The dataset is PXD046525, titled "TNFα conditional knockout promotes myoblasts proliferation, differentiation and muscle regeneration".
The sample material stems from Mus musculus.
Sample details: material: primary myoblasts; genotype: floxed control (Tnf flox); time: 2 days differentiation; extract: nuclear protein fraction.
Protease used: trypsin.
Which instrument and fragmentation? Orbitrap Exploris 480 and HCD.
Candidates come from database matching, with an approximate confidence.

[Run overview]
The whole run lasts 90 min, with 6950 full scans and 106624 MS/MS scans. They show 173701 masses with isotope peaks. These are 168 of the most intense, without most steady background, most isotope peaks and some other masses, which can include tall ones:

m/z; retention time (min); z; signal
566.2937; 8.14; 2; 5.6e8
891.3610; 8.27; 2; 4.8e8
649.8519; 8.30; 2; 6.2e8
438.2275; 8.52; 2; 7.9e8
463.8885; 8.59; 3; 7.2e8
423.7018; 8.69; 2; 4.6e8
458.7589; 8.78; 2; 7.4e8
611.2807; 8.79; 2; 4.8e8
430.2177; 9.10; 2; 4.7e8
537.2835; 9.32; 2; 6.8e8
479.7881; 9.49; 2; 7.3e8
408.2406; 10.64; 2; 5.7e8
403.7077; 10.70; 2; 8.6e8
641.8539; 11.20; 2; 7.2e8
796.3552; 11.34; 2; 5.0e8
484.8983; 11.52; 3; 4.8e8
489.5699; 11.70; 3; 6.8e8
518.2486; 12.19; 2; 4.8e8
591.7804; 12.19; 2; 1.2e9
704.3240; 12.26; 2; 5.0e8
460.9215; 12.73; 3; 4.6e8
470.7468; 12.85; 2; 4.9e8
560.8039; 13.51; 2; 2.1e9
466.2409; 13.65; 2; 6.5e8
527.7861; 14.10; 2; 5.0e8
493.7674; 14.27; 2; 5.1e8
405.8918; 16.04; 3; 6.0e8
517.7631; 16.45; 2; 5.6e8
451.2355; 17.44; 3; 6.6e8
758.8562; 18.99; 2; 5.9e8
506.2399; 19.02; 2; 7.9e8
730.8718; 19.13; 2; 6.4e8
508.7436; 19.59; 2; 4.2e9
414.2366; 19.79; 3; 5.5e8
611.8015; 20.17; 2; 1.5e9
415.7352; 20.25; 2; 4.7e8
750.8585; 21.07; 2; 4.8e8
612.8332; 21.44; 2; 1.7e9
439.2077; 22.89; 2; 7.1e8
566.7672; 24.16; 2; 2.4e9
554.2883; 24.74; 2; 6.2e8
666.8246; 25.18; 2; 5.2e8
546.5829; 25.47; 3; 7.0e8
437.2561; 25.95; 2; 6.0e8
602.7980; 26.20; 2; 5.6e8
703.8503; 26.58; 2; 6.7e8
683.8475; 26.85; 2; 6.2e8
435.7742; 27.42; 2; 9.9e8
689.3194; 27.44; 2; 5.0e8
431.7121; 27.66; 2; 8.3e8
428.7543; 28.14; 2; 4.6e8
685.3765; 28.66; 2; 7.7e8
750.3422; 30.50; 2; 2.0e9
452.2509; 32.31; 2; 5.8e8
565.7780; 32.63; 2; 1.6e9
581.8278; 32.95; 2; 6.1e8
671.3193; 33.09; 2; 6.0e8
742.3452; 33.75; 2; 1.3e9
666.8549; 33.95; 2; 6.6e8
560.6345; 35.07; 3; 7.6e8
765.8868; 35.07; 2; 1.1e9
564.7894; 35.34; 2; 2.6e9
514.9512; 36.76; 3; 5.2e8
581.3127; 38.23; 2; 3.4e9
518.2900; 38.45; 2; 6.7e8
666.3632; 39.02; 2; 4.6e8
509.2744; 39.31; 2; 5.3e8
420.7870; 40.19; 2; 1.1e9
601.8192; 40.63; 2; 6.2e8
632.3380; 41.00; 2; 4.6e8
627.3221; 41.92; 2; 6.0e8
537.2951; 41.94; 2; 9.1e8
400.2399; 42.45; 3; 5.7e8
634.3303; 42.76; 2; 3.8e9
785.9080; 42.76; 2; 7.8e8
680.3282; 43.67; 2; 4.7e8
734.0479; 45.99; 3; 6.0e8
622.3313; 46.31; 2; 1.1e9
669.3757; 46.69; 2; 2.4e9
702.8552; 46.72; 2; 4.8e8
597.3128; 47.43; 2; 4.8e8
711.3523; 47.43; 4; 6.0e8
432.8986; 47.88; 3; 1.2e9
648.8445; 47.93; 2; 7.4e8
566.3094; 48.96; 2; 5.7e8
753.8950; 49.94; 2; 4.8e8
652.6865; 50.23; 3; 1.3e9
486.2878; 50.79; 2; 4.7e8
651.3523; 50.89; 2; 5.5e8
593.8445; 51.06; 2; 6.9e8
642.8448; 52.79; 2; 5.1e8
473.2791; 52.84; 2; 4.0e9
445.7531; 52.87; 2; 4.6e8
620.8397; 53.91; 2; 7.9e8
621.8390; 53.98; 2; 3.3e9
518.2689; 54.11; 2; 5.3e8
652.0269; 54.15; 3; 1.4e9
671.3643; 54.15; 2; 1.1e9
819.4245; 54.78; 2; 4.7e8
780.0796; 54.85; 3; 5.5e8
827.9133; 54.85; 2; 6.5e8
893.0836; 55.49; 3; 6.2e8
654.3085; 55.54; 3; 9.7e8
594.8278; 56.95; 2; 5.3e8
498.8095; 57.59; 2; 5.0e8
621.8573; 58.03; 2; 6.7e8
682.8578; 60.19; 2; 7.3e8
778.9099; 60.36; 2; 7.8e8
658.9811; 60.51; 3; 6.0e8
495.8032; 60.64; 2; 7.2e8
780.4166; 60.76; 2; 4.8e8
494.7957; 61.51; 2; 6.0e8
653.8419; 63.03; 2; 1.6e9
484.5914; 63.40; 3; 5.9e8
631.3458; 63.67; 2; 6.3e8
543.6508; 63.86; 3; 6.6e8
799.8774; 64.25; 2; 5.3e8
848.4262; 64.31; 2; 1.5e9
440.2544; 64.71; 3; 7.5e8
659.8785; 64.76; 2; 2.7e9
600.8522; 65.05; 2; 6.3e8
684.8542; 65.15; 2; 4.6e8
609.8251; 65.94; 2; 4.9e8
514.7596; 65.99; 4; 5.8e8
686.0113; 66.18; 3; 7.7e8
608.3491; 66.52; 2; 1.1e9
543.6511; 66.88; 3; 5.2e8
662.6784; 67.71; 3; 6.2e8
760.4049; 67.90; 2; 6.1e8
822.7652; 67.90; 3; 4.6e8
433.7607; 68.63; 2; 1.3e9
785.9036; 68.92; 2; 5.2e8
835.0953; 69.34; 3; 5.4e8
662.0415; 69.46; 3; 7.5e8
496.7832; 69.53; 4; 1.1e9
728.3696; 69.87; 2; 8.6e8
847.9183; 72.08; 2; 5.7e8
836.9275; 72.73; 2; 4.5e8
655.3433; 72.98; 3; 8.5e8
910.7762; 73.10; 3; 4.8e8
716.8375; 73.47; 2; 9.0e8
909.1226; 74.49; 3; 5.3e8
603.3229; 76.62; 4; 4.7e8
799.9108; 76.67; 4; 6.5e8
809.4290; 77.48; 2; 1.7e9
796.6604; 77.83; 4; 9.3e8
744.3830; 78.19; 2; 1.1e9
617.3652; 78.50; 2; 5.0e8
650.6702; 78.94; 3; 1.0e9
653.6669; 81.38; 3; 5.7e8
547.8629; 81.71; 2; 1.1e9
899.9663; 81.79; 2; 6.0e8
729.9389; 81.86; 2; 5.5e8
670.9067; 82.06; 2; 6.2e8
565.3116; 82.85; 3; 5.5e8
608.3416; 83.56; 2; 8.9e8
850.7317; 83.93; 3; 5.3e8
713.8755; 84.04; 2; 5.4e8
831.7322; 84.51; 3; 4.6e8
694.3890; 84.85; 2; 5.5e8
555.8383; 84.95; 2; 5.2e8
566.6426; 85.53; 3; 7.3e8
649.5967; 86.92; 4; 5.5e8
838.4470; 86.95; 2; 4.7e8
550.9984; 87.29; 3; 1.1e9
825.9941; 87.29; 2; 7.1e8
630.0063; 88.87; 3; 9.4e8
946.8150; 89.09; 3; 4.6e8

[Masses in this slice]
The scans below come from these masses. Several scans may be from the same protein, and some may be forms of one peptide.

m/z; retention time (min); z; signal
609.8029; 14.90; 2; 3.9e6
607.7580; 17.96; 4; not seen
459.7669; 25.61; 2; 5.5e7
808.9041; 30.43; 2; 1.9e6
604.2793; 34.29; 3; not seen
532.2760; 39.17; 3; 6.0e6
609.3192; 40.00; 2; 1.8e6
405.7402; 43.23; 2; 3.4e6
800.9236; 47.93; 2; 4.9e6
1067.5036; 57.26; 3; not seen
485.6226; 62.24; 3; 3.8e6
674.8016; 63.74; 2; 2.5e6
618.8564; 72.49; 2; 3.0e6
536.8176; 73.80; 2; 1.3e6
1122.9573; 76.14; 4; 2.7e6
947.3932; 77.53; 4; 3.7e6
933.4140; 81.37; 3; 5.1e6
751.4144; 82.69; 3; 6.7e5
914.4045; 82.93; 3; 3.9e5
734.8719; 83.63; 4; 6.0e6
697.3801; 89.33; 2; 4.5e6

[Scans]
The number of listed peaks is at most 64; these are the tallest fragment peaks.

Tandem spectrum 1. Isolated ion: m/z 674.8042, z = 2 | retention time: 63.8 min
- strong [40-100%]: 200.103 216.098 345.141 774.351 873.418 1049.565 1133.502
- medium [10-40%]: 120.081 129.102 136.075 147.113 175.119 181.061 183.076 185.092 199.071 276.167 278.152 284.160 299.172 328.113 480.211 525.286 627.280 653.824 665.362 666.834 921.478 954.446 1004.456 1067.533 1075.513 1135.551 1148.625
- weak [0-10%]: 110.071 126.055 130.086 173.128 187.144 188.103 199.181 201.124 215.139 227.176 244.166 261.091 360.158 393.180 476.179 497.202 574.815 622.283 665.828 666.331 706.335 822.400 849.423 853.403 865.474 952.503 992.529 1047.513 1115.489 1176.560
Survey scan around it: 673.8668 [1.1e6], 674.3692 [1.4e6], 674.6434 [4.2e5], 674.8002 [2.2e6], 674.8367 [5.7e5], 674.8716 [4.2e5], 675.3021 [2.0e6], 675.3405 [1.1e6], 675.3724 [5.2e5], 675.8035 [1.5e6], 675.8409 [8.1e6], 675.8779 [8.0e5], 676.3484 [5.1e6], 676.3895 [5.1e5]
Interpreted peaks: y1 at 147.11, y2 at 278.15, y3 at 393.18, y4 at 480.21, y5 at 627.28, y6 at 774.35, y7 at 873.42, y8 at 1004.46, y9 at 1133.50, b2 at 216.10, b3 at 345.14, b4 at 476.18, y1-H2O at 129.10, y1-NH3 at 130.09, y9-H2O at 1115.49, y10-H2O²⁺ at 622.28, b2-NH3 at 199.07, b3-NH3 at 328.11, a2 at 188.10, internal-EM at 261.09, internal-EMV at 360.16, internal-FFSD at 497.20, imm(F) at 120.08
Ranked matches:
* SQEMVFFSDMK (99%)
From: Thrombospondin-1 (Thbs1, P35441)

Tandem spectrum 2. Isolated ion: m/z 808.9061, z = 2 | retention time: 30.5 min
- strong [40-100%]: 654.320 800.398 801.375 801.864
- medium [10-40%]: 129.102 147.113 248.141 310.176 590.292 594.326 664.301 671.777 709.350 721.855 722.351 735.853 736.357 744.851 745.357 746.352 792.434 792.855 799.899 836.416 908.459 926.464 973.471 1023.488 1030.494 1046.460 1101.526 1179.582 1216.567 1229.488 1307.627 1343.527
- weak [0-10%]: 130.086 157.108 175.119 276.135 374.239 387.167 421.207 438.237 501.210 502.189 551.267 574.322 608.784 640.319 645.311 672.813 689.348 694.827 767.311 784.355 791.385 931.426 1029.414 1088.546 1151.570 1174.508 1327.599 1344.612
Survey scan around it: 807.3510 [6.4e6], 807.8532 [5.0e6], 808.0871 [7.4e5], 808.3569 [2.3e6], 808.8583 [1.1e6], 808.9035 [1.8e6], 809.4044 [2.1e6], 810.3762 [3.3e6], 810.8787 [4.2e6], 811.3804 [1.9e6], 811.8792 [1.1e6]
Interpreted peaks: y1 at 147.11, y2 at 310.18, y3 at 438.24, y5 at 594.33, y6 at 709.35, b7 at 908.46, b8 at 1023.49, b10 at 1179.58, b10²⁺ at 590.29, b11 at 1307.63, b11²⁺ at 654.32, b12²⁺ at 735.85, y1-H2O at 129.10, y1-NH3 at 130.09, y3-NH3 at 421.21, b11-H2O²⁺ at 645.31, precursor-H2O²⁺ at 799.90, precursor-NH3²⁺ at 800.40, b12²⁺ isotope at 736.36
Ranked matches:
* RPPLC[Carbamidomethyl]FHN[Deamidated]GVQYK (80%)
From: Thrombospondin-1 (Thbs1, P35441), if the peptide is right

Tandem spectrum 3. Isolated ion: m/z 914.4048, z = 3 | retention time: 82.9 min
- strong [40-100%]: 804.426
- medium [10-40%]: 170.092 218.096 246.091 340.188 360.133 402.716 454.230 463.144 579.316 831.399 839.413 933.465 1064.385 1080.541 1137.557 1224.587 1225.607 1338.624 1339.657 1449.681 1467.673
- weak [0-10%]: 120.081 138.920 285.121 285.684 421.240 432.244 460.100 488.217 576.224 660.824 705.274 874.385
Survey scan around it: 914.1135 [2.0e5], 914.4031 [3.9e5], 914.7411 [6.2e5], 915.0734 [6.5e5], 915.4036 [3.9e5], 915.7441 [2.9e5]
Interpreted peaks: y4 at 432.24, y5 at 579.32, y8 at 804.43, y8²⁺ at 402.72, y9 at 933.47, y10 at 1080.54, y11 at 1137.56, y12 at 1224.59, y13 at 1338.62, y14 at 1467.67, y16²⁺ at 839.41, b2 at 246.09, b3 at 360.13, b4 at 463.14, b5 at 576.22, b6 at 705.27, b10 at 1064.39, a2 at 218.10, internal-PLE at 340.19, internal-NPLE at 454.23, internal-PGAFD at 488.22, imm(F) at 120.08
Ranked matches:
* NMNCIEMGGNPLENSGFEPGAFDGLK (99%)
From: Biglycan (Bgn, P28653)

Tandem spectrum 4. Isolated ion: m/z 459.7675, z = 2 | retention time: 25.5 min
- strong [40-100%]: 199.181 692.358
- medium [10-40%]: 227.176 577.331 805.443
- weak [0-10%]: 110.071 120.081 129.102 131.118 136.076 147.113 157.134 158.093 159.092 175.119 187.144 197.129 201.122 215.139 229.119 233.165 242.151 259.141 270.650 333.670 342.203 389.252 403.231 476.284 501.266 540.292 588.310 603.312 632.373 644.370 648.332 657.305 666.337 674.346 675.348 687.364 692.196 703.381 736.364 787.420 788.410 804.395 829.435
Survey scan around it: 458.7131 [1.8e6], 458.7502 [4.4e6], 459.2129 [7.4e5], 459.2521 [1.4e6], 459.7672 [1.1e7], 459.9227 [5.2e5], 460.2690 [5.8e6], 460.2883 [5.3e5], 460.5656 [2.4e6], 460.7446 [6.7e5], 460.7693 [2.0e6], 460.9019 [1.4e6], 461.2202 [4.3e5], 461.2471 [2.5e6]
Interpreted peaks: y1 at 175.12, y3 at 389.25, y4 at 476.28, y5 at 577.33, y6 at 692.36, y7 at 805.44, b2 at 227.18, b3 at 342.20, y1-NH3 at 158.09, y2-NH3 at 259.14, y6-H2O at 674.35, y7-NH3 at 788.41, a2 at 199.18, internal-LT-CO at 187.14, internal-LT-H2O at 197.13, internal-SL at 201.12, internal-LT at 215.14, internal-ID at 229.12
Ranked matches:
* IIDTSLTR (99%)
From: Peptidyl-prolyl cis-trans isomerase FKBP11 (Fkbp11, Q9D1M7)

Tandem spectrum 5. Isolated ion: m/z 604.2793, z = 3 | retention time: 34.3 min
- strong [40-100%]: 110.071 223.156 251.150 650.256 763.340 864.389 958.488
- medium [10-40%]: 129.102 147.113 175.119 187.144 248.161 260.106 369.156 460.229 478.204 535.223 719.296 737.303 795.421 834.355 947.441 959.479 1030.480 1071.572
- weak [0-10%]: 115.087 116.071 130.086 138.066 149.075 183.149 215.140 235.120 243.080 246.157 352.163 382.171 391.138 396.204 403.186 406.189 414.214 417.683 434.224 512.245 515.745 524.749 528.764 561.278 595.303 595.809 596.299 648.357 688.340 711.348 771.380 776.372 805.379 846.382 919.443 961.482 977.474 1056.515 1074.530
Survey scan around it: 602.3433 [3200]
Interpreted peaks: y1 at 175.12, y2 at 246.16, y3 at 406.19, y5 at 650.26, y6 at 763.34, y6²⁺ at 382.17, y7 at 864.39, y8 at 977.47, y9 at 1074.53, y14²⁺ at 776.37, b2 at 260.11, b7 at 737.30, b7²⁺ at 369.16, b8 at 834.36, b8²⁺ at 417.68, b9 at 947.44, b10²⁺ at 524.75, y7-H2O at 846.38, y9-H2O at 1056.52, y9-H2O²⁺ at 528.76, b2-NH3 at 243.08, b7-H2O at 719.30, b10-H2O at 1030.48, b10-H2O²⁺ at 515.75, a9 at 919.44, internal-LT-CO at 187.14, internal-LT at 215.14, internal-PH at 235.12, internal-PHGAD at 478.20, imm(H) at 110.07
Ranked matches:
* MQPHGADPLTLDEC[Carbamidomethyl]AR (99%)
From: Tuftelin-interacting protein 11 (Tfip11, Q9ERA6)
Probably co-isolated: HIYFITGETK (2+, m/z 604.82): y1 at 147.11, y2 at 248.16, b2 at 251.15, b3 at 414.21, y4 at 434.22, b4 at 561.28, y6 at 648.36, y7 at 795.42, y8 at 958.49, b8 at 961.48, y9 at 1071.57

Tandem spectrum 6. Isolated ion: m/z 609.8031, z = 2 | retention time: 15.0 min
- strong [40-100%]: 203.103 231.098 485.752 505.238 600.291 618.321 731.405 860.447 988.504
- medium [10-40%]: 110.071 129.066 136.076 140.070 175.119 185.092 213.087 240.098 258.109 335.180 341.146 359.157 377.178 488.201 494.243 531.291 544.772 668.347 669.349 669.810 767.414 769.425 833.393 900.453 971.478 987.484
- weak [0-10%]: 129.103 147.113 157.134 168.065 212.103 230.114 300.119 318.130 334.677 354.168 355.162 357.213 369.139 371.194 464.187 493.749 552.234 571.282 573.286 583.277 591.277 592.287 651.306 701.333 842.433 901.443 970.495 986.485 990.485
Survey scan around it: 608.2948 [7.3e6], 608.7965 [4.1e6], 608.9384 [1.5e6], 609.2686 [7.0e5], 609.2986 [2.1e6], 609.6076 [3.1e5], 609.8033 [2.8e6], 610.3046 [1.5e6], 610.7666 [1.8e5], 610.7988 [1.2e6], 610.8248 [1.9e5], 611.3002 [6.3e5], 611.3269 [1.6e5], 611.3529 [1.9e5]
Interpreted peaks: y1 at 175.12, y3 at 377.18, y4 at 505.24, y5 at 618.32, y6 at 731.41, y7 at 860.45, y8 at 988.50, b2 at 231.10, b3 at 359.16, b4 at 488.20, b7 at 842.43, y8-H2O at 970.50, y8-NH3 at 971.48, y8-H2O²⁺ at 485.75, b2-H2O at 213.09, b3-H2O at 341.15, b5-H2O at 583.28, a2 at 203.10, internal-EQ-CO at 230.11, internal-EQ-H2O at 240.10, internal-EQ at 258.11, internal-QEI at 371.19
Ranked matches:
* TEQEIIQSDR (99%)
From: Tuftelin-interacting protein 11 (Tfip11, Q9ERA6)

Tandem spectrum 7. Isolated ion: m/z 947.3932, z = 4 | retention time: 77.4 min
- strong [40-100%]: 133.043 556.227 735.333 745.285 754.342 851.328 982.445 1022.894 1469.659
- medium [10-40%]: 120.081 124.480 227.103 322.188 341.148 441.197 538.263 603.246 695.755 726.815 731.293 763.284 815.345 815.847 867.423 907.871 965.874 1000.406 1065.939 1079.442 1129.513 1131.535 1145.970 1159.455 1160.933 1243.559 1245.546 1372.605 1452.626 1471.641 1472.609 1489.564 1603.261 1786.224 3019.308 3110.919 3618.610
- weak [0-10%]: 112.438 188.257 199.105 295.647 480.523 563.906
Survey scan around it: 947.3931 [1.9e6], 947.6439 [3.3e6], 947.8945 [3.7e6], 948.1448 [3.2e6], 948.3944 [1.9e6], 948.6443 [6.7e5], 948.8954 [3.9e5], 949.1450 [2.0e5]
Interpreted peaks: y2 at 322.19, y4 at 538.26, y6 at 754.34, y7 at 867.42, y8 at 982.45, y9 at 1129.51, y10 at 1243.56, y11 at 1372.61, y12 at 1469.66, y12²⁺ at 735.33, y13²⁺ at 815.35, b12²⁺ at 695.76, b13 at 1489.56, b13²⁺ at 745.29, b15²⁺ at 851.33, b16²⁺ at 907.87, b18²⁺ at 1022.89, b19²⁺ at 1079.44, b20²⁺ at 1159.46, y12-NH3 at 1452.63, y12-NH3²⁺ at 726.82, internal-PE at 227.10, internal-PEN at 341.15, internal-PDID at 441.20, internal-PDIDD at 556.23, internal-PENFD at 603.25, imm(F) at 120.08, imm(C(cam)) at 133.04, y13²⁺ isotope at 815.85
Ranked matches:
* GDAC[Carbamidomethyl]KDDFDHDNVPDIDDIC[Carbamidomethyl]PENFDISETDFR (90%)
From: Thrombospondin-1 (Thbs1, P35441)

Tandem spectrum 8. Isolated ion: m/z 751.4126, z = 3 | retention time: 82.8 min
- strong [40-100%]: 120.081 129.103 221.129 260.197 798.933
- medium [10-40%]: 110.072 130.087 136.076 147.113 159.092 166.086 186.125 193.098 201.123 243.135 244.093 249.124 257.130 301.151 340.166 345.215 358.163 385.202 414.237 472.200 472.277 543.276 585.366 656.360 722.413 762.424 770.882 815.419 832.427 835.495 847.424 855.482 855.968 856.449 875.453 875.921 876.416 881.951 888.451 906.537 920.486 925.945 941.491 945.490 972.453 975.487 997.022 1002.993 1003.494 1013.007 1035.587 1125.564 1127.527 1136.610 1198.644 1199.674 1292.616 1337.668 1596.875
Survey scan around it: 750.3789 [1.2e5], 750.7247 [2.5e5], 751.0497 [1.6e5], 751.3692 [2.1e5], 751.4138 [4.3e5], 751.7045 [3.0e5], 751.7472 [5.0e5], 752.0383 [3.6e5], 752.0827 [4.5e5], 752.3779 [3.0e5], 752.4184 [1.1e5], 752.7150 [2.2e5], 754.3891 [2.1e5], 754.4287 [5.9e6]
Interpreted peaks: y1 at 147.11, y2 at 260.20, y4 at 472.28, y5 at 585.37, y6 at 722.41, y7 at 835.50, y8 at 906.54, y9 at 1035.59, y10 at 1198.64, y14 at 1596.88, y14²⁺ at 798.93, y15²⁺ at 855.48, b2 at 186.13, b3 at 301.15, b4 at 414.24, b5 at 543.28, b6 at 656.36, b9 at 941.49, b18²⁺ at 997.02, y1-H2O at 129.10, y1-NH3 at 130.09, internal-DIE at 358.16, imm(H) at 110.07, imm(Y) at 136.08
Ranked matches:
* GKDIELPSTIYEALHLPDIK (99%)
From: 52 kDa repressor of the inhibitor of the protein kinase (Thap12, Q9CUX1)

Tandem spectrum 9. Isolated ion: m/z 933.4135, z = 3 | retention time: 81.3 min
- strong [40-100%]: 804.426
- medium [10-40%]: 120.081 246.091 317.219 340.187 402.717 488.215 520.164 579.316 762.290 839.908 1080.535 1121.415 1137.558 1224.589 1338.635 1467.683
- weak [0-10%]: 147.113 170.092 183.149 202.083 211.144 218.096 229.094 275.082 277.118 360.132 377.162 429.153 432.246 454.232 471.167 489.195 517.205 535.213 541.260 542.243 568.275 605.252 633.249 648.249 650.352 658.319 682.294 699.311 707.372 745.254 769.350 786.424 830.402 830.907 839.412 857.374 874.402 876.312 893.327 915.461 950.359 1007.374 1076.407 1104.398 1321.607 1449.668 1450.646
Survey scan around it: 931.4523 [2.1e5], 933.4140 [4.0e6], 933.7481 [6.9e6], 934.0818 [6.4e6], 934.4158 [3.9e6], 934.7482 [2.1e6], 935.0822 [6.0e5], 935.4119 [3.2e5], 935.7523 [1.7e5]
Compared with scan 3, this peptide measures about 57.03 Da heavier. Recurring here: that scan's y8, y8²⁺, y10, y11, y12, y13, y14 and y16²⁺. Shifted by that mass: scan 3's b4 to 520.16, b5 to 633.25, b6 to 762.29, b10 to 1121.42.
Interpreted peaks: y1 at 147.11, y3 at 317.22, y4 at 432.25, y5 at 579.32, y6 at 650.35, y7 at 707.37, y8 at 804.43, y8²⁺ at 402.72, y10 at 1080.54, y11 at 1137.56, y12 at 1224.59, y13 at 1338.64, y14 at 1467.68, y16²⁺ at 839.41, b2 at 246.09, b3 at 360.13, b4 at 520.16, b5 at 633.25, b6 at 762.29, b7 at 893.33, b8 at 950.36, b9 at 1007.37, b10 at 1121.42, y9-H2O at 915.46, y13-NH3 at 1321.61, y14-H2O at 1449.67, y14-NH3 at 1450.65, y16-H2O²⁺ at 830.40, b7-NH3 at 876.31, b10-NH3 at 1104.40, a2 at 218.10, a5 at 605.25, internal-PL-CO at 183.15, internal-NS at 202.08, internal-PL at 211.14, internal-GGN at 229.09, internal-NC[Carbamidomethyl] at 275.08, internal-FE at 277.12, internal-PLE at 340.19, internal-NPLE at 454.23, internal-PGAFD at 488.22, internal-NC[Carbamidomethyl]IE at 517.21, internal-PLENS at 541.26, imm(F) at 120.08, y16-H2O²⁺ isotope at 830.91, y16²⁺ isotope at 839.91
Ranked matches:
* NMNC[Carbamidomethyl]IEMGGNPLENSGFEPGAFDGLK (99%)
From: Biglycan (Bgn, P28653)

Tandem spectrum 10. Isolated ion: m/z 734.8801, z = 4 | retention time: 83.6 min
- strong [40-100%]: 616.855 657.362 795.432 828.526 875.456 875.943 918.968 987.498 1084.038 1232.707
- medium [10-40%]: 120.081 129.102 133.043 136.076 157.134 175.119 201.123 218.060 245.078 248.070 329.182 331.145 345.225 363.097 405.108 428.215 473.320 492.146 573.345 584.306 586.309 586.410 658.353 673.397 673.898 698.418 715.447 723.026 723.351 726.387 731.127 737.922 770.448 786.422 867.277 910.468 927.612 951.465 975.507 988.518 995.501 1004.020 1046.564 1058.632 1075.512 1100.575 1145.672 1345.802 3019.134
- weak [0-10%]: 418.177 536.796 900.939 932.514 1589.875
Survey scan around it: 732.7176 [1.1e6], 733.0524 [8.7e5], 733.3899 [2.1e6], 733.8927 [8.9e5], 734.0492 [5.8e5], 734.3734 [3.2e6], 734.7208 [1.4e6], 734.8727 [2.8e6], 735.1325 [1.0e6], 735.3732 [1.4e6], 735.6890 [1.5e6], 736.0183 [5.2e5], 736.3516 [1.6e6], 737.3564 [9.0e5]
Interpreted peaks: y1 at 175.12, y3 at 345.23, y4 at 473.32, y5 at 586.41, y6 at 715.45, y7 at 828.53, y8 at 927.61, y9 at 1058.63, y10 at 1145.67, y10²⁺ at 573.35, y11 at 1232.71, y11²⁺ at 616.86, y12 at 1345.80, y12²⁺ at 673.40, y13²⁺ at 737.92, y14 at 1589.88, y14²⁺ at 795.43, y15²⁺ at 875.46, y16²⁺ at 918.97, y17²⁺ at 975.51, y18²⁺ at 1004.02, y19²⁺ at 1084.04, y19³⁺ at 723.03, b5 at 586.31, b6 at 657.36, b6²⁺ at 329.18, b7 at 770.45, b9 at 987.50, b10 at 1100.58, y6-NH3 at 698.42, y14-H2O²⁺ at 786.42, y16-NH3²⁺ at 910.47, y18-NH3²⁺ at 995.50, y19-NH3²⁺ at 1075.51, internal-LS at 201.12, internal-C[Carbamidomethyl]G at 218.06, internal-DE at 245.08, internal-SC[Carbamidomethyl] at 248.07, internal-IC[Carbamidomethyl]G at 331.15, internal-SC[Carbamidomethyl]D at 363.10, internal-C[Carbamidomethyl]DE at 405.11, internal-C[Carbamidomethyl]GLS at 418.18, internal-DLQA at 428.22, imm(C(cam)) at 133.04, y12²⁺ isotope at 673.90
Ranked matches:
* TKDLQAIC[Carbamidomethyl]GLSC[Carbamidomethyl]DELSSMVLELKGLR (98%)
From: Thrombospondin-1 (Thbs1, P35441)

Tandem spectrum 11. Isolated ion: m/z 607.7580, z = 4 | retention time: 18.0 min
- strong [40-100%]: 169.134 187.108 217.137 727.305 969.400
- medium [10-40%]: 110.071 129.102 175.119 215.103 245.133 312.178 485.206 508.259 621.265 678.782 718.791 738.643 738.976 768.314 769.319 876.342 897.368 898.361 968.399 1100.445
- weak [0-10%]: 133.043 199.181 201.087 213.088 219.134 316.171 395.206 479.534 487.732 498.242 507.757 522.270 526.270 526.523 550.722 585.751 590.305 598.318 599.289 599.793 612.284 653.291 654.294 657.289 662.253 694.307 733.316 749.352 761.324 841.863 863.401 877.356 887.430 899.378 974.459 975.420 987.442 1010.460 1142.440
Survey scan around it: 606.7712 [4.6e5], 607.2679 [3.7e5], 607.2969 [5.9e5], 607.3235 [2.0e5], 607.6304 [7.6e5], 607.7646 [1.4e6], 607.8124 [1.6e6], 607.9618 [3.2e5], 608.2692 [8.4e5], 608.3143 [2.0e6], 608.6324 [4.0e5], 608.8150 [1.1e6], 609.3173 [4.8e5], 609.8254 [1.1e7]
Interpreted peaks: y1 at 175.12, y2 at 312.18, y4 at 498.24, y5 at 612.28, y6 at 749.35, y7 at 863.40, y8 at 1010.46, y9²⁺ at 585.75, y10²⁺ at 621.27, y11²⁺ at 678.78, y12²⁺ at 727.31, y12³⁺ at 485.21, y16³⁺ at 657.29, y18³⁺ at 738.64, b2 at 215.10, b7 at 876.34, b8 at 975.42, y12-NH3²⁺ at 718.79, y13-NH3²⁺ at 768.31, a2 at 187.11, imm(H) at 110.07, imm(C(cam)) at 133.04, y18³⁺ isotope at 738.98
Ranked matches:
* DVDEC[Carbamidomethyl]KEVPDAC[Carbamidomethyl]FNHNGEHR (99%)
From: Thrombospondin-1 (Thbs1, P35441)
Probably co-isolated: LMAEDEEGYR (2+, m/z 606.77): b2 at 245.13, b3 at 316.17, y3 at 395.21, y5 at 653.29, y8 at 968.40

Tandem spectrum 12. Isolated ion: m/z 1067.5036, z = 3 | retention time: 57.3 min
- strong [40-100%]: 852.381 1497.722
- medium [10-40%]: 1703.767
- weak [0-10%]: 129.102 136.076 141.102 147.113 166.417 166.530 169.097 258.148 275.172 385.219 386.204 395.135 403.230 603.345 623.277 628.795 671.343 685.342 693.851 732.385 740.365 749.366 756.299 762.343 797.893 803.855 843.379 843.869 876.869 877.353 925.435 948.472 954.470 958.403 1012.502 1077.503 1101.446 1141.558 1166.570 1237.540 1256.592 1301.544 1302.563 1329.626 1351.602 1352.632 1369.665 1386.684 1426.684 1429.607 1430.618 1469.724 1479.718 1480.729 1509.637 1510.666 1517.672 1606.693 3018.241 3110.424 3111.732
Interpreted peaks: y1 at 147.11, y2 at 275.17, y3 at 403.23, y5 at 603.35, y6 at 732.39, y8 at 948.47, y9 at 1077.50, y10 at 1237.54, y13 at 1509.64, y14 at 1606.69, y14²⁺ at 803.86, y15 at 1703.77, y15²⁺ at 852.38, b2 at 169.10, b9 at 1012.50, b10 at 1141.56, b11 at 1256.59, b11²⁺ at 628.80, b12 at 1369.67, b12²⁺ at 685.34, b13 at 1497.72, b13²⁺ at 749.37, b14²⁺ at 797.89, y1-H2O at 129.10, y2-NH3 at 258.15, y3-H2O at 385.22, y3-NH3 at 386.20, y15-H2O²⁺ at 843.38, y15-NH3²⁺ at 843.87, b13-H2O at 1479.72, b13-H2O²⁺ at 740.37, a2 at 141.10, a13 at 1469.72, imm(Y) at 136.08, b13-H2O isotope at 1480.73
Ranked matches:
* APYTLDTLHEDLQPPGTNC[Carbamidomethyl]ESEESIQQK (90%)
From: Ribosomal biogenesis protein LAS1L (Las1l, A2BE28)

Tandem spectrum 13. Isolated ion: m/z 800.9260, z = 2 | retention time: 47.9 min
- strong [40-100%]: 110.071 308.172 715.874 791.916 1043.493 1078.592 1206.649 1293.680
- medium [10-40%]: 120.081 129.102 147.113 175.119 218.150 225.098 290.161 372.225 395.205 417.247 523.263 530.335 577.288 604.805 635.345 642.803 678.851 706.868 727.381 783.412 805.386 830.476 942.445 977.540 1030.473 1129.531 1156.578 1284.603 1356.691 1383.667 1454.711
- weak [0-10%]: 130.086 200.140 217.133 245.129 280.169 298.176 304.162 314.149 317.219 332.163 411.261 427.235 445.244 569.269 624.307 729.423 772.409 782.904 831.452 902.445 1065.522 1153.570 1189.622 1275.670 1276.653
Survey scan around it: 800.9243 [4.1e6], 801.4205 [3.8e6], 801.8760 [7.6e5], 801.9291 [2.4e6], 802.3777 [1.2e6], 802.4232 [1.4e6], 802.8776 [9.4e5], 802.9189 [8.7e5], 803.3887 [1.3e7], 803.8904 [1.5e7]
Interpreted peaks: y1 at 175.12, y2 at 304.16, y3 at 417.25, y4 at 530.34, y6 at 729.42, y7 at 830.48, y8 at 977.54, y9 at 1078.59, y10 at 1206.65, y11 at 1293.68, y12²⁺ at 715.87, y13²⁺ at 772.41, b3 at 308.17, b4 at 395.21, b5 at 523.26, b6 at 624.31, y10-NH3 at 1189.62, y11-H2O at 1275.67, y11-NH3 at 1276.65, y12-H2O²⁺ at 706.87, b3-H2O at 290.16, precursor-H2O²⁺ at 791.92, internal-HS at 225.10, imm(H) at 110.07, imm(F) at 120.08
Ranked matches:
* GLHSQTFTQALLER (99%)
From: Ribosomal biogenesis protein LAS1L (Las1l, A2BE28)
Probably co-isolated: FPSLLTHNENMVAK (2+, m/z 800.91): y1 at 147.11, y2 at 218.15, b2 at 245.13, y3 at 317.22, b3 at 332.16, b4 at 445.24, y7 at 805.39, y8 at 942.45, y9 at 1043.49, b10 at 1153.57, y10 at 1156.58, b11 at 1284.60, y12 at 1356.69, b12 at 1383.67, b13 at 1454.71

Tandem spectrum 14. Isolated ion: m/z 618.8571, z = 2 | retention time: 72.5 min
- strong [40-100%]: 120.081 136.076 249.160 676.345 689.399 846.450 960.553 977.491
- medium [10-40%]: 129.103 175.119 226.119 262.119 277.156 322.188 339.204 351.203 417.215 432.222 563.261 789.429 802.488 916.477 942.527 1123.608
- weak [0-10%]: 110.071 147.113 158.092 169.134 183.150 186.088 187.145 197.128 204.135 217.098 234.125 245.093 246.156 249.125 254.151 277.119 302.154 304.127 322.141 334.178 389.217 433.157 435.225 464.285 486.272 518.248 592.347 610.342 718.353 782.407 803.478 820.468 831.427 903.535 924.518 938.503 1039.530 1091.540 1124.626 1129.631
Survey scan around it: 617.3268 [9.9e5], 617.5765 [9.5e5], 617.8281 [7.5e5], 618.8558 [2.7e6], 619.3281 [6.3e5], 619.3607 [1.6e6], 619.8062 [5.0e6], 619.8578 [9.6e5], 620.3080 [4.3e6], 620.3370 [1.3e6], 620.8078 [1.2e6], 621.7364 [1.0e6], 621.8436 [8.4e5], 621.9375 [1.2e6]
Interpreted peaks: y1 at 147.11, y2 at 204.14, y3 at 351.20, y4 at 464.29, y5 at 592.35, y6 at 689.40, y7 at 802.49, y8 at 903.54, y9 at 960.55, y10 at 1123.61, b2 at 277.16, b3 at 334.18, b4 at 435.23, y1-H2O at 129.10, b4-H2O at 417.22, a2 at 249.16, precursor-NH3²⁺ at 610.34, internal-PQ at 226.12, internal-YGT at 322.14, internal-IPQ at 339.20, internal-QIF at 389.22, internal-PQIF at 486.27, imm(F) at 120.08, imm(Y) at 136.08
Ranked matches:
* LYGTIPQIFGK (99%)
From: Vacuolar protein sorting-associated protein 33A (Vps33a, Q9D2N9)

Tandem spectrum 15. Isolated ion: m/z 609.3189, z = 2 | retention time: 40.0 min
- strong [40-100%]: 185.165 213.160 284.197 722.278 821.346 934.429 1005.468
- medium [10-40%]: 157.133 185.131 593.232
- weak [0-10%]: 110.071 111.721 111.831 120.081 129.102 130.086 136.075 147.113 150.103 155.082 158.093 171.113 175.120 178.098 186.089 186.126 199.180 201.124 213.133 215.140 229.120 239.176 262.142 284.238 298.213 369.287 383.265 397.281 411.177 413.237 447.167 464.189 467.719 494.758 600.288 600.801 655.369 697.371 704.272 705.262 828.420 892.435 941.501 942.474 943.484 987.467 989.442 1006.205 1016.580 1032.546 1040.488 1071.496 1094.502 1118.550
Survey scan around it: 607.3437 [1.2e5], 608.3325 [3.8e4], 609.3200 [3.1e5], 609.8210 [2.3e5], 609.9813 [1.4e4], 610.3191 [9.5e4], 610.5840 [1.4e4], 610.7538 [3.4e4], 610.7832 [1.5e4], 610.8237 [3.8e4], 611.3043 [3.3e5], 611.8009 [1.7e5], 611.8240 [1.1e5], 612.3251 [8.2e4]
Interpreted peaks: y1 at 175.12, y3 at 464.19, y4 at 593.23, y5 at 722.28, y6 at 821.35, y6²⁺ at 411.18, y7 at 934.43, y7²⁺ at 467.72, y8 at 1005.47, y9 at 1118.55, b2 at 213.16, b3 at 284.20, b4 at 397.28, y1-NH3 at 158.09, y3-NH3 at 447.17, y5-H2O at 704.27, a2 at 185.17, a4 at 369.29, precursor-NH3²⁺ at 600.80, internal-VE-CO at 201.12, internal-VE at 229.12, internal-LAL at 298.21, internal-ALVE at 413.24
Ranked matches:
* VLALVEEC[Carbamidomethyl]ER (90%)
From: Tuftelin-interacting protein 11 (Tfip11, Q9ERA6)

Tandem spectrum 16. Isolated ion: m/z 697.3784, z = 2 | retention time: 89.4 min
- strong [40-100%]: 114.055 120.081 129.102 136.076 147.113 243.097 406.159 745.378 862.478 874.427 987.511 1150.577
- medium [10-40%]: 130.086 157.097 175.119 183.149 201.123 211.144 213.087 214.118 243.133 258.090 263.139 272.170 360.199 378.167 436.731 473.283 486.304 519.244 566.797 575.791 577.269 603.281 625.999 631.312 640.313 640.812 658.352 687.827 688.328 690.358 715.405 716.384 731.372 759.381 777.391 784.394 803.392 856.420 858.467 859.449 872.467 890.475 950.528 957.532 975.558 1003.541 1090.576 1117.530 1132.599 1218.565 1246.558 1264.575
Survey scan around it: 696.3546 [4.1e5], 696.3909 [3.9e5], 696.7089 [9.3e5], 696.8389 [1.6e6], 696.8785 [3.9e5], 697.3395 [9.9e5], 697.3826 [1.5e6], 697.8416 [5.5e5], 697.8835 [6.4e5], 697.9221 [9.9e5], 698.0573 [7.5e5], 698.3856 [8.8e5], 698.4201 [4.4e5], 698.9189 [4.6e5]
Interpreted peaks: y1 at 175.12, y4 at 360.20, y5 at 473.28, y7 at 715.41, y8 at 862.48, y9 at 975.56, y10 at 1090.58, b2 at 157.10, a2 at 129.10, imm(F) at 120.08
Ranked matches:
* GVFDIFELIGGAR (98%)
From: Thrombospondin-1 (Thbs1, P35441)

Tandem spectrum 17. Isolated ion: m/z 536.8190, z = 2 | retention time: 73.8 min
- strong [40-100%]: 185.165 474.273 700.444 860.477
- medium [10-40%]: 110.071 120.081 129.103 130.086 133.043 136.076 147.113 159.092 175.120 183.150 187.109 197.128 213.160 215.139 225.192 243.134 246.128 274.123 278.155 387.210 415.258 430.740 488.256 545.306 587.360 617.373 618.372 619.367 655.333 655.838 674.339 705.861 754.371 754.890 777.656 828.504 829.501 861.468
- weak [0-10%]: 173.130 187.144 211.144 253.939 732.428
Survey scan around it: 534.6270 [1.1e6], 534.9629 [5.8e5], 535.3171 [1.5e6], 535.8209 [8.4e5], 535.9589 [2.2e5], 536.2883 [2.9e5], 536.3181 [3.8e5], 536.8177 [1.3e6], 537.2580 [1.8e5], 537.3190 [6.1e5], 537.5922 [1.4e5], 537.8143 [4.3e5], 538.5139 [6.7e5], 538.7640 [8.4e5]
Interpreted peaks: y1 at 147.11, y2 at 278.16, y4 at 474.27, y5 at 587.36, y6 at 700.44, y7 at 860.48, y7²⁺ at 430.74, b2 at 213.16, y1-H2O at 129.10, y1-NH3 at 130.09, a2 at 185.17, internal-LC[Carbamidomethyl]I at 387.21, imm(C(cam)) at 133.04
Ranked matches:
* VLC[Carbamidomethyl]ILPVMK (99%)
From: 52 kDa repressor of the inhibitor of the protein kinase (Thap12, Q9CUX1)

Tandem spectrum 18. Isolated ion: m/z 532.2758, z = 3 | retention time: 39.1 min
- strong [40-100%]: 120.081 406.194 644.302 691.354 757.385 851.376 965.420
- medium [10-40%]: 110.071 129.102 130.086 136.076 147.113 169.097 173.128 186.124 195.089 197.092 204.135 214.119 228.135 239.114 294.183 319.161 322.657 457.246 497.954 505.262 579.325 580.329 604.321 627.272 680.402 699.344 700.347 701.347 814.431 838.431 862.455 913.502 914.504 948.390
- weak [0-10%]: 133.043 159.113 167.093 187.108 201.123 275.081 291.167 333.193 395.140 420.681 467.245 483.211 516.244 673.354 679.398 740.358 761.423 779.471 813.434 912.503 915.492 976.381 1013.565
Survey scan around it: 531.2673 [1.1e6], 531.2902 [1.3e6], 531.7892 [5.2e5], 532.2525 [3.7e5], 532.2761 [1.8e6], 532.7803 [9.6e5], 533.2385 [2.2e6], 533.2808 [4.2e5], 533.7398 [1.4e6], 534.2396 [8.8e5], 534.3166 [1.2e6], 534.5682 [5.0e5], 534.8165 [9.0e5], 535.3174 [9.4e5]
Interpreted peaks: y1 at 147.11, y2 at 204.14, y3 at 319.16, y4 at 406.19, y5 at 505.26, y8 at 838.43, b5 at 516.24, b6 at 644.30, b6²⁺ at 322.66, b7 at 757.39, y1-H2O at 129.10, y1-NH3 at 130.09, y2-H2O at 186.12, y2-NH3 at 187.11, y4-NH3²⁺ at 195.09, y7-H2O at 673.35, b6-NH3 at 627.27, b7-NH3 at 740.36, imm(F) at 120.08
Ranked matches:
* KDNTGQIFSVVSN[Deamidated]GK (99%)
From: Thrombospondin-1 (Thbs1, P35441)

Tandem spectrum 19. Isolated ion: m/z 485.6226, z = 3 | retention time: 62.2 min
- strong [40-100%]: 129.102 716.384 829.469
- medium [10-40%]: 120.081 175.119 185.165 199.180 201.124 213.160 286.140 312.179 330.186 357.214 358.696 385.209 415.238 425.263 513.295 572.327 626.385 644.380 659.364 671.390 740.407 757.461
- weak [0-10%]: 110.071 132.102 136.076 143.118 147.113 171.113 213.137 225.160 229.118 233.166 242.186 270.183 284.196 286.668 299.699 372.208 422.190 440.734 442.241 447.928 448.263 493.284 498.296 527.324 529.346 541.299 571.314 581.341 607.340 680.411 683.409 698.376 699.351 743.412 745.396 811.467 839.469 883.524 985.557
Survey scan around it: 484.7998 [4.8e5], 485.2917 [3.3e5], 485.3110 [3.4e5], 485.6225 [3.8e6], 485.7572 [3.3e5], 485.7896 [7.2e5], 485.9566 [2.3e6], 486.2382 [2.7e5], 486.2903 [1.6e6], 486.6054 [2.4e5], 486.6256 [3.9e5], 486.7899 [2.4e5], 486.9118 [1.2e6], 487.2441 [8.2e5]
Interpreted peaks: y1 at 175.12, y2 at 312.18, y3 at 425.26, y3²⁺ at 213.14, y4 at 572.33, y4²⁺ at 286.67, y5 at 659.36, y5²⁺ at 330.19, y6 at 716.38, y6²⁺ at 358.70, y7 at 829.47, y7²⁺ at 415.24, y9 at 985.56, y9²⁺ at 493.28, y11²⁺ at 607.34, y12²⁺ at 671.39, y12³⁺ at 447.93, b2 at 242.19, b3 at 357.21, b5 at 527.32, b6 at 626.39, b9 at 883.52, y6-H2O at 698.38, y6-NH3 at 699.35, y7-H2O at 811.47, b2-NH3 at 225.16, internal-LG-CO at 143.12, internal-LG at 171.11, internal-VL-CO at 185.17, internal-DL-CO at 201.12, internal-VL at 213.16, internal-DL at 229.12, internal-LGV at 270.18, internal-DLG at 286.14, internal-DLGV at 385.21, imm(H) at 110.07, imm(F) at 120.08, y12³⁺ isotope at 448.26
Ranked matches:
* LKDLGVLGSFIHR (99%)
From: Vacuolar protein sorting-associated protein 33A (Vps33a, Q9D2N9)

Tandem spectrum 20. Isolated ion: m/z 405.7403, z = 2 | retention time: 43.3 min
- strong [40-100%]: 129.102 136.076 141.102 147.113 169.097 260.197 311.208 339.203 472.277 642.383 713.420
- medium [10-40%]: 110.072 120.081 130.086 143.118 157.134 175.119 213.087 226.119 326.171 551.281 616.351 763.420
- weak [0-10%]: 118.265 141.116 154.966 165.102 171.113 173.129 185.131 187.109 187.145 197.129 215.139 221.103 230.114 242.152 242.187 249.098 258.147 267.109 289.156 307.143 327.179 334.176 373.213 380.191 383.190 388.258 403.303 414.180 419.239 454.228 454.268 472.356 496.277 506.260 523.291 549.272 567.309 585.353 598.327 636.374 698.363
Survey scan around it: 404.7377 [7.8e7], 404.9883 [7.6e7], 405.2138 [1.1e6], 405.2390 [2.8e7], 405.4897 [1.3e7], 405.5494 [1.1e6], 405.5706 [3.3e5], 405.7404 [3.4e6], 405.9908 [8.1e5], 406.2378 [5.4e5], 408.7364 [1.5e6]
Interpreted peaks: y1 at 147.11, y2 at 260.20, y4 at 472.28, y6 at 642.38, y7 at 713.42, b2 at 169.10, b3 at 226.12, b4 at 339.20, b6 at 551.28, y1-H2O at 129.10, y1-NH3 at 130.09, y2-H2O at 242.19, y4-H2O at 454.27, a2 at 141.10, a4 at 311.21, a6 at 523.29, internal-GL-CO at 143.12, internal-GL at 171.11, internal-PD at 213.09, internal-AGL at 242.15, internal-LPD at 326.17, internal-GLPD at 383.19
Ranked matches:
* PAGLPDLK (99%)
From: Biglycan (Bgn, P28653)

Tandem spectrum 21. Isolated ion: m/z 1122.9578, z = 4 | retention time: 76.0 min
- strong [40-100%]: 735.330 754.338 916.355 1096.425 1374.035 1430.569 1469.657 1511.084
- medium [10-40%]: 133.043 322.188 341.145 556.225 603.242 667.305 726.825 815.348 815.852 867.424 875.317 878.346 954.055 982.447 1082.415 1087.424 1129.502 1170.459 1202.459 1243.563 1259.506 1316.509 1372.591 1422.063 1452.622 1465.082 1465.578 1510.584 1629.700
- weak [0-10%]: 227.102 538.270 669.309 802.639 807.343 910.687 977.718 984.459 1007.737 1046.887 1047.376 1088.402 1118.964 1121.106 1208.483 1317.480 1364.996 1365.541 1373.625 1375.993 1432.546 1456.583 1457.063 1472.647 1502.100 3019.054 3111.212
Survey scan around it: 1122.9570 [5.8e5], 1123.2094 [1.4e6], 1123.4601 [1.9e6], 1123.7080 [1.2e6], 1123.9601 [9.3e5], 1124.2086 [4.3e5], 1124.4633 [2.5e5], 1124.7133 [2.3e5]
Against scan 7, this peptide measures about 702.26 Da heavier. Shared peaks include that scan's y7, y8, y9, y10, y11, y12, y12²⁺ and y13²⁺. Moved by the same mass, divided by the ion's charge: that scan's b12²⁺ to 1046.89 (b19²⁺ here), b13²⁺ to 1096.43 (b20²⁺ here), b15²⁺ to 1202.46 (b22²⁺ here), b18²⁺ to 1374.04 (b25²⁺ here), b19²⁺ to 1430.57 (b26²⁺ here).
Interpreted peaks: y2 at 322.19, y4 at 538.27, y5 at 667.31, y6 at 754.34, y7 at 867.42, y8 at 982.45, y9 at 1129.50, y10 at 1243.56, y11 at 1372.59, y12 at 1469.66, y12²⁺ at 735.33, y13 at 1629.70, y13²⁺ at 815.35, b9 at 875.32, b19²⁺ at 1046.89, b20²⁺ at 1096.43, b22²⁺ at 1202.46, b24²⁺ at 1316.51, b25²⁺ at 1374.04, b25³⁺ at 916.36, b26²⁺ at 1430.57, b26³⁺ at 954.06, b27²⁺ at 1510.58, y12-NH3 at 1452.62, y12-NH3²⁺ at 726.83, b20-H2O²⁺ at 1087.42, b26-NH3²⁺ at 1422.06, internal-PE at 227.10, internal-PEN at 341.15, internal-PDIDD at 556.23, internal-PENFD at 603.24, internal-PDIDDI at 669.31, imm(C(cam)) at 133.04, y13²⁺ isotope at 815.85, b27²⁺ isotope at 1511.08
Ranked matches:
* DSDGDGRGDAC[Carbamidomethyl]KDDFDHDNVPDIDDIC[Carbamidomethyl]PENFDISETDFR (90%)
From: Thrombospondin-1 (Thbs1, P35441)

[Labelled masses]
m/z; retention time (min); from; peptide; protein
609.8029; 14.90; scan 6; TEQEIIQSDR; Tfip11
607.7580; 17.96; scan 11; DVDEC[Carbamidomethyl]KEVPDAC[Carbamidomethyl]FNHNGEHR; Thbs1
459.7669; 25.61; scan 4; IIDTSLTR; Fkbp11
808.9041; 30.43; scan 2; RPPLC[Carbamidomethyl]FHN[Deamidated]GVQYK (uncertain); Thbs1, if the peptide is right
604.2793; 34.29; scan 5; MQPHGADPLTLDEC[Carbamidomethyl]AR; Tfip11
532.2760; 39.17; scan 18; KDNTGQIFSVVSN[Deamidated]GK; Thbs1
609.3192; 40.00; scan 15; VLALVEEC[Carbamidomethyl]ER; Tfip11
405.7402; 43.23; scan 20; PAGLPDLK; Bgn
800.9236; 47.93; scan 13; GLHSQTFTQALLER; Las1l
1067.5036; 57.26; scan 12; APYTLDTLHEDLQPPGTNC[Carbamidomethyl]ESEESIQQK; Las1l
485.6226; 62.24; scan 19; LKDLGVLGSFIHR; Vps33a
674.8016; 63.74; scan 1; SQEMVFFSDMK; Thbs1
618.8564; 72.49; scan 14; LYGTIPQIFGK; Vps33a
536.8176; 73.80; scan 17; VLC[Carbamidomethyl]ILPVMK; Thap12
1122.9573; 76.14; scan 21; DSDGDGRGDAC[Carbamidomethyl]KDDFDHDNVPDIDDIC[Carbamidomethyl]PENFDISETDFR; Thbs1
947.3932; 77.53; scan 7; GDAC[Carbamidomethyl]KDDFDHDNVPDIDDIC[Carbamidomethyl]PENFDISETDFR; Thbs1
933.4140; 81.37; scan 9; NMNC[Carbamidomethyl]IEMGGNPLENSGFEPGAFDGLK; Bgn
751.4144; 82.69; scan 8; GKDIELPSTIYEALHLPDIK; Thap12
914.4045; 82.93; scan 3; NMNCIEMGGNPLENSGFEPGAFDGLK; Bgn
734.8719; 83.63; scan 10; TKDLQAIC[Carbamidomethyl]GLSC[Carbamidomethyl]DELSSMVLELKGLR; Thbs1
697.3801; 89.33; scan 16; GVFDIFELIGGAR; Thbs1

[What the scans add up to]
- Scans 1, 7, 10, 11, 16, 18 and 21: 7 peptides of Thrombospondin-1 (Thbs1, P35441). These scans cover residues 29-41, 110-124, 263-288, 588-607, 920-958 and 1154-1164 of its 1170 residues. Scan 2 may belong here too.
- Scans 3, 9 and 20: 2 peptides of Biglycan (Bgn, P28653). These scans cover residues 185-210 and 294-301 of its 369 residues.
- Scans 5, 6 and 15: 3 peptides of Tuftelin-interacting protein 11 (Tfip11, Q9ERA6). These scans cover residues 332-341, 377-386 and 388-403 of its 838 residues.
- Scans 8 and 17: 2 peptides of 52 kDa repressor of the inhibitor of the protein kinase (Thap12, Q9CUX1). These scans cover residues 650-669 and 680-688 of its 758 residues.
- Scans 12 and 13: 2 peptides of Ribosomal biogenesis protein LAS1L (Las1l, A2BE28). These scans cover residues 372-385 and 514-541 of its 776 residues.
- Scans 14 and 19: 2 peptides of Vacuolar protein sorting-associated protein 33A (Vps33a, Q9D2N9). These scans cover residues 125-137 and 185-195 of its 598 residues.